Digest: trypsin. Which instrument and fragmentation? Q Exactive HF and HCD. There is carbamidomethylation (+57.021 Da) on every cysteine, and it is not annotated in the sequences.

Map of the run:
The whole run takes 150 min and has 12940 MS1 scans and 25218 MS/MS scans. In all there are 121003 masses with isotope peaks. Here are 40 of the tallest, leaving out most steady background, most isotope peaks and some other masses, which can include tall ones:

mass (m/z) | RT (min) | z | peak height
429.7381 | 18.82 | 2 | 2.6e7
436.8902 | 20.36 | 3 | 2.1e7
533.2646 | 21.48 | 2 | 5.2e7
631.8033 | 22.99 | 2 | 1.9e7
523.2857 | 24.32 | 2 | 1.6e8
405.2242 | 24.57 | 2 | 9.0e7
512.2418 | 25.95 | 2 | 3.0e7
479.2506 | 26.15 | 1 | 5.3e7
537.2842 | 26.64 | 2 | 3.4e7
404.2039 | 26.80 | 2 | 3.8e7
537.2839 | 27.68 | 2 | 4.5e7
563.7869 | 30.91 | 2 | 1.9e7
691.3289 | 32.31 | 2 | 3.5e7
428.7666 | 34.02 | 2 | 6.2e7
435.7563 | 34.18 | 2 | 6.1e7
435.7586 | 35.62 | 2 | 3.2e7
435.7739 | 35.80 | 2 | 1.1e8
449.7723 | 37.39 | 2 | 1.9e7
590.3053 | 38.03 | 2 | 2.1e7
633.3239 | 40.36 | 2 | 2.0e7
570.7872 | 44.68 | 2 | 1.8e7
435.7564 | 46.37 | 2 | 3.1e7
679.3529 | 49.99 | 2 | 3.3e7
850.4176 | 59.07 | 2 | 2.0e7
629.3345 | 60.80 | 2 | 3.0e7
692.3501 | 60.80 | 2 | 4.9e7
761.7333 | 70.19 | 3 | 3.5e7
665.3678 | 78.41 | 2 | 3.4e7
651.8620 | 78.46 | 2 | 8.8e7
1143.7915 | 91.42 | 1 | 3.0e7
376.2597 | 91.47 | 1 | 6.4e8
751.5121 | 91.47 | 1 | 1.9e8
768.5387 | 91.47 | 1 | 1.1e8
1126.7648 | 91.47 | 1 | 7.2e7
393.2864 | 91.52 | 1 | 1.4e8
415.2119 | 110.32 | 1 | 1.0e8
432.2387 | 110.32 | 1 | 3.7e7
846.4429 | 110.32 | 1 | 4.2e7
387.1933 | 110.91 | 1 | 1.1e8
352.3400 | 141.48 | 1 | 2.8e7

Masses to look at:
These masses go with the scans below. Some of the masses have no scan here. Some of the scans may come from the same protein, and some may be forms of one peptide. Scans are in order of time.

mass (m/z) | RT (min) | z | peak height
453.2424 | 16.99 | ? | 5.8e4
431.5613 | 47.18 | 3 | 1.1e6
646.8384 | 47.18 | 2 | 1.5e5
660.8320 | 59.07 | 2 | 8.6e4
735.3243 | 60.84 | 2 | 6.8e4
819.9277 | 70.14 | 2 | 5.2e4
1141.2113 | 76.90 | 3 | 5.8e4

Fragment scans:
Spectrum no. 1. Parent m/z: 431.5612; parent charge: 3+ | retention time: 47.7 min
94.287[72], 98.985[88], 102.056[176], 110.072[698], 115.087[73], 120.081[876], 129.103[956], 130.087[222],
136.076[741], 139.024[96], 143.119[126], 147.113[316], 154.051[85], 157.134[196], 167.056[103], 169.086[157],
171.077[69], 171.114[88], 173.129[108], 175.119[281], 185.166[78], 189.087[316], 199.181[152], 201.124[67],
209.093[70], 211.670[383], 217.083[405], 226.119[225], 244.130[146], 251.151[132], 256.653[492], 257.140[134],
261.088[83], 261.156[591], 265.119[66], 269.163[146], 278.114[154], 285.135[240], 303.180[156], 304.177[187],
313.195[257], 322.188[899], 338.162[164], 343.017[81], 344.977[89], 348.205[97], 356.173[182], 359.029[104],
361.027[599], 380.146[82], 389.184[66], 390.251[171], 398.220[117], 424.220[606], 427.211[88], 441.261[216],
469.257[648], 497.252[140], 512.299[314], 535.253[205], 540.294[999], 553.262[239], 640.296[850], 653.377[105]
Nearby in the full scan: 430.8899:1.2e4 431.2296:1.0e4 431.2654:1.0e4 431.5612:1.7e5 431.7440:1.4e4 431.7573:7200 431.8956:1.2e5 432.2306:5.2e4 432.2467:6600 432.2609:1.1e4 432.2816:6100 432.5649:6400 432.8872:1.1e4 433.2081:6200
Matched peaks: 102.056 = imm. E, 110.072 = imm. H, 120.081 = imm. F, 129.103 = y1-H2O, 130.087 = y1-NH3, 136.076 = imm. Y, 147.113 = y1, 157.134 = a2, 173.129 = internal-IS-CO, 189.087 = internal-SE-CO, 201.124 = internal-IS, 217.083 = internal-SE, 244.130 = y2-NH3, 251.151 = internal-LH, 257.140 = internal-HF-CO, 261.156 = y2, 278.114 = internal-YN, 285.135 = internal-HF, 304.177 = b3-H2O, 322.188 = b3, 356.173 = internal-HFA, 380.146 = internal-SEY, 398.220 = internal-LHF, 424.220 = y3, 441.261 = a4, 469.257 = b4, 512.299 = a5, 535.253 = y4-H2O, 540.294 = b5, 553.262 = y4, 640.296 = y5, 653.377 = b6
Candidate sequences:
- ALHFAISEYNK, probability 99%

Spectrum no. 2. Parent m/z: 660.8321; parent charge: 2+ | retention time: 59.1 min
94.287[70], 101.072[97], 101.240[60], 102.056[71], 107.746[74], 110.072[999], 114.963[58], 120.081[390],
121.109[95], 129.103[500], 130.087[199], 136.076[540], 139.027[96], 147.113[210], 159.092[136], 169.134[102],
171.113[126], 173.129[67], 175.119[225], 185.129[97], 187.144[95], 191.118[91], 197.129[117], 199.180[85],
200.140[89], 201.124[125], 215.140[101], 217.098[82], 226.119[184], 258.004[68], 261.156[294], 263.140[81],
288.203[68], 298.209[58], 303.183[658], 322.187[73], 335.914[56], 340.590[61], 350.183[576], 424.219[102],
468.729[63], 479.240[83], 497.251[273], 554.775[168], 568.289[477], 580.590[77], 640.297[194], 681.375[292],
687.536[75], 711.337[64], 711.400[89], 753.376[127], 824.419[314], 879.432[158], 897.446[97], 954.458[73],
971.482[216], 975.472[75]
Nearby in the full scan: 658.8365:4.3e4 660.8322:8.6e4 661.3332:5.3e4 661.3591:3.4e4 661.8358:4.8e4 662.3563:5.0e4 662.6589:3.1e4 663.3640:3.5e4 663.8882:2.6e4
Against scan 1, this peptide measures about 27.99 Da heavier. The peaks in common include that scan's y1, y2, y3 and y5. Moved by the same mass: scan 1's b3 to 350.183, b4 to 497.251, b5 to 568.289, b6 to 681.375.
Matched peaks: 102.056 = imm. E, 110.072 = imm. H, 120.081 = imm. F, 129.103 = y1-H2O, 130.087 = y1-NH3, 136.076 = imm. Y, 147.113 = y1, 173.129 = internal-IS-CO, 185.129 = a2, 201.124 = internal-IS, 261.156 = y2, 322.187 = a3, 350.183 = b3, 424.219 = y3, 479.240 = b4-H2O, 497.251 = b4, 554.775 = y9++, 568.289 = b5, 640.297 = y5, 681.375 = b6, 753.376 = y6, 824.419 = y7, 879.432 = b8-H2O, 897.446 = b8, 954.458 = y8-NH3, 971.482 = y8
Candidate sequences:
- [+27.9949]-ALHFAISEYNK, probability 85%

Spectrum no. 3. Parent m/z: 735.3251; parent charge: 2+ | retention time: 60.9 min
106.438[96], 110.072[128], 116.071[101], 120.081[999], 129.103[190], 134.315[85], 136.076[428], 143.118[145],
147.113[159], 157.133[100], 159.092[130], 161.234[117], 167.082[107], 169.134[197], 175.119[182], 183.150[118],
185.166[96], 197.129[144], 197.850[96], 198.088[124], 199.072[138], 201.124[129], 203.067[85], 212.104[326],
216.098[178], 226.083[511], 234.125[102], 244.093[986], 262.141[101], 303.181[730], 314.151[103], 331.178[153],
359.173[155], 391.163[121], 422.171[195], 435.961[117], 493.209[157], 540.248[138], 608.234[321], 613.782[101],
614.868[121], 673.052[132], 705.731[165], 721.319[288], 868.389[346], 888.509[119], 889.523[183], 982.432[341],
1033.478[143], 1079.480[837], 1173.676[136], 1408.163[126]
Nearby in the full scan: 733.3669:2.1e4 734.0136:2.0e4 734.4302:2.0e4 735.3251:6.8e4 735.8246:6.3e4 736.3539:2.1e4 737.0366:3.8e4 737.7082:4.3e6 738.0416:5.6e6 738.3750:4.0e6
Matched peaks: 120.081 = imm. F, 129.103 = y1-H2O, 147.113 = y1, 212.104 = internal-PN, 216.098 = a2, 226.083 = b2-H2O, 244.093 = b2, 262.141 = y2, 359.173 = internal-NFP, 391.163 = b3, 422.171 = y3, 493.209 = y4, 540.248 = y9++, 608.234 = y5, 613.782 = y10++, 721.319 = y6, 868.389 = y7, 982.432 = y8, 1079.480 = y9
Candidate sequences:
- ENFPNFLS[+27.9949]ACDK, probability 90%

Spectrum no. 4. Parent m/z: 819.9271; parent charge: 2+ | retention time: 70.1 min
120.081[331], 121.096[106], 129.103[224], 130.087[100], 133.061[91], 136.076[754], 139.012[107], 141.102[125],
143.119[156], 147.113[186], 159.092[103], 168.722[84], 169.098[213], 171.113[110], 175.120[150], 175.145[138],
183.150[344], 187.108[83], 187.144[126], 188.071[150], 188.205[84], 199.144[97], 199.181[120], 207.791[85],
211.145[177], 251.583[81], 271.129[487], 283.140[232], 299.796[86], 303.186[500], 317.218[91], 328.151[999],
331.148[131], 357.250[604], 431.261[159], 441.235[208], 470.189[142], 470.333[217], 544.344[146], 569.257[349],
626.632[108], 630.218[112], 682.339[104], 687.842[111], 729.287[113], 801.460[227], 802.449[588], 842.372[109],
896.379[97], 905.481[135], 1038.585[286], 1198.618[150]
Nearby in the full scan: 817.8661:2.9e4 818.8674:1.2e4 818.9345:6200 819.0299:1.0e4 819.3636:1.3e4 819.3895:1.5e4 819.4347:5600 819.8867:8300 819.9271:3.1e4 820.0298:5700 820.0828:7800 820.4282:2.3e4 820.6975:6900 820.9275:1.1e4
Matched peaks: 129.103 = y1-H2O, 130.087 = y1-NH3, 147.113 = y1, 271.129 = b2, 328.151 = b3, 357.250 = y3, 441.235 = b4, 470.189 = internal-PDDAA, 470.333 = y4, 569.257 = internal-PDDAAV, 1038.585 = y10, 1198.618 = y11
Candidate sequences:
- [+27.9949]-ELGICPDDAAVIPIK, probability 90%

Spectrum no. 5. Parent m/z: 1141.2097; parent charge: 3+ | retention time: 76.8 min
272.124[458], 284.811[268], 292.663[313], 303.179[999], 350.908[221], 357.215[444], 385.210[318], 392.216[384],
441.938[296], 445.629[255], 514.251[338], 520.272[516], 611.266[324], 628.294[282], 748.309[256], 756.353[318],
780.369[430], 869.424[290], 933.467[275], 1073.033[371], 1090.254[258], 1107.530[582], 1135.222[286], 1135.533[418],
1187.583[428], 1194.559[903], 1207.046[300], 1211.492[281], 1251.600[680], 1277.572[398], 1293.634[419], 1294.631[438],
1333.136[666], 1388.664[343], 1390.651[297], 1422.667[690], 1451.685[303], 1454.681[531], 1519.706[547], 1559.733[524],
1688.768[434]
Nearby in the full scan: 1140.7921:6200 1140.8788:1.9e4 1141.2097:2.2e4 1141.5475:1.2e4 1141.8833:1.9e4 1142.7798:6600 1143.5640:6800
Matched peaks: -
Candidate sequences: no reliable match

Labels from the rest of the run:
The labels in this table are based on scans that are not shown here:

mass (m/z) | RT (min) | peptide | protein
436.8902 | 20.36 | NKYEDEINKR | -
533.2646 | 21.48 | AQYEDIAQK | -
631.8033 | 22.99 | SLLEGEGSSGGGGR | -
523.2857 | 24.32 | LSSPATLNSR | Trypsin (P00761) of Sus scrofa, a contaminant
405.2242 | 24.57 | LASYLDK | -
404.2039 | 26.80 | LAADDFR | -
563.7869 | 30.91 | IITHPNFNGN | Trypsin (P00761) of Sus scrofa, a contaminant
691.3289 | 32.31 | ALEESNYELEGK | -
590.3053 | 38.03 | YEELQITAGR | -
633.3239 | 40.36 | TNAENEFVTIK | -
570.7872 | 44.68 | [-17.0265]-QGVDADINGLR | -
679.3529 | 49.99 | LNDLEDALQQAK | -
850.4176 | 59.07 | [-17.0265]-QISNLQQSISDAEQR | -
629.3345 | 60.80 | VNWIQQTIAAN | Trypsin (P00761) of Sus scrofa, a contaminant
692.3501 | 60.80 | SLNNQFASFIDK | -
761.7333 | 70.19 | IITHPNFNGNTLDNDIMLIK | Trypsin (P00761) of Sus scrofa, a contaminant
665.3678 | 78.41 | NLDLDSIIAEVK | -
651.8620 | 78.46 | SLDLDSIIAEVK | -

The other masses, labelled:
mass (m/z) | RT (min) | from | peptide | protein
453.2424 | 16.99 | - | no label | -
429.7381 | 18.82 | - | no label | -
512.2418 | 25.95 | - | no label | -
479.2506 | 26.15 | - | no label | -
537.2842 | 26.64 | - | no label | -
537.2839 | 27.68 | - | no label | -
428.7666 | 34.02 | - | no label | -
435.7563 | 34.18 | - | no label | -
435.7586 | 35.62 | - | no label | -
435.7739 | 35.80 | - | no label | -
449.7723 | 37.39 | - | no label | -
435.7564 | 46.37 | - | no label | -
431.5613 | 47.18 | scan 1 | ALHFAISEYNK | -
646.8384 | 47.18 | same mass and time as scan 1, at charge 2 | ALHFAISEYNK | -
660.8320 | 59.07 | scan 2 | [+27.9949]-ALHFAISEYNK | -
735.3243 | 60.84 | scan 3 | ENFPNFLS[+27.9949]ACDK | -
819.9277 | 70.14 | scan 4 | [+27.9949]-ELGICPDDAAVIPIK | -
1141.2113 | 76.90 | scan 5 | no label | -
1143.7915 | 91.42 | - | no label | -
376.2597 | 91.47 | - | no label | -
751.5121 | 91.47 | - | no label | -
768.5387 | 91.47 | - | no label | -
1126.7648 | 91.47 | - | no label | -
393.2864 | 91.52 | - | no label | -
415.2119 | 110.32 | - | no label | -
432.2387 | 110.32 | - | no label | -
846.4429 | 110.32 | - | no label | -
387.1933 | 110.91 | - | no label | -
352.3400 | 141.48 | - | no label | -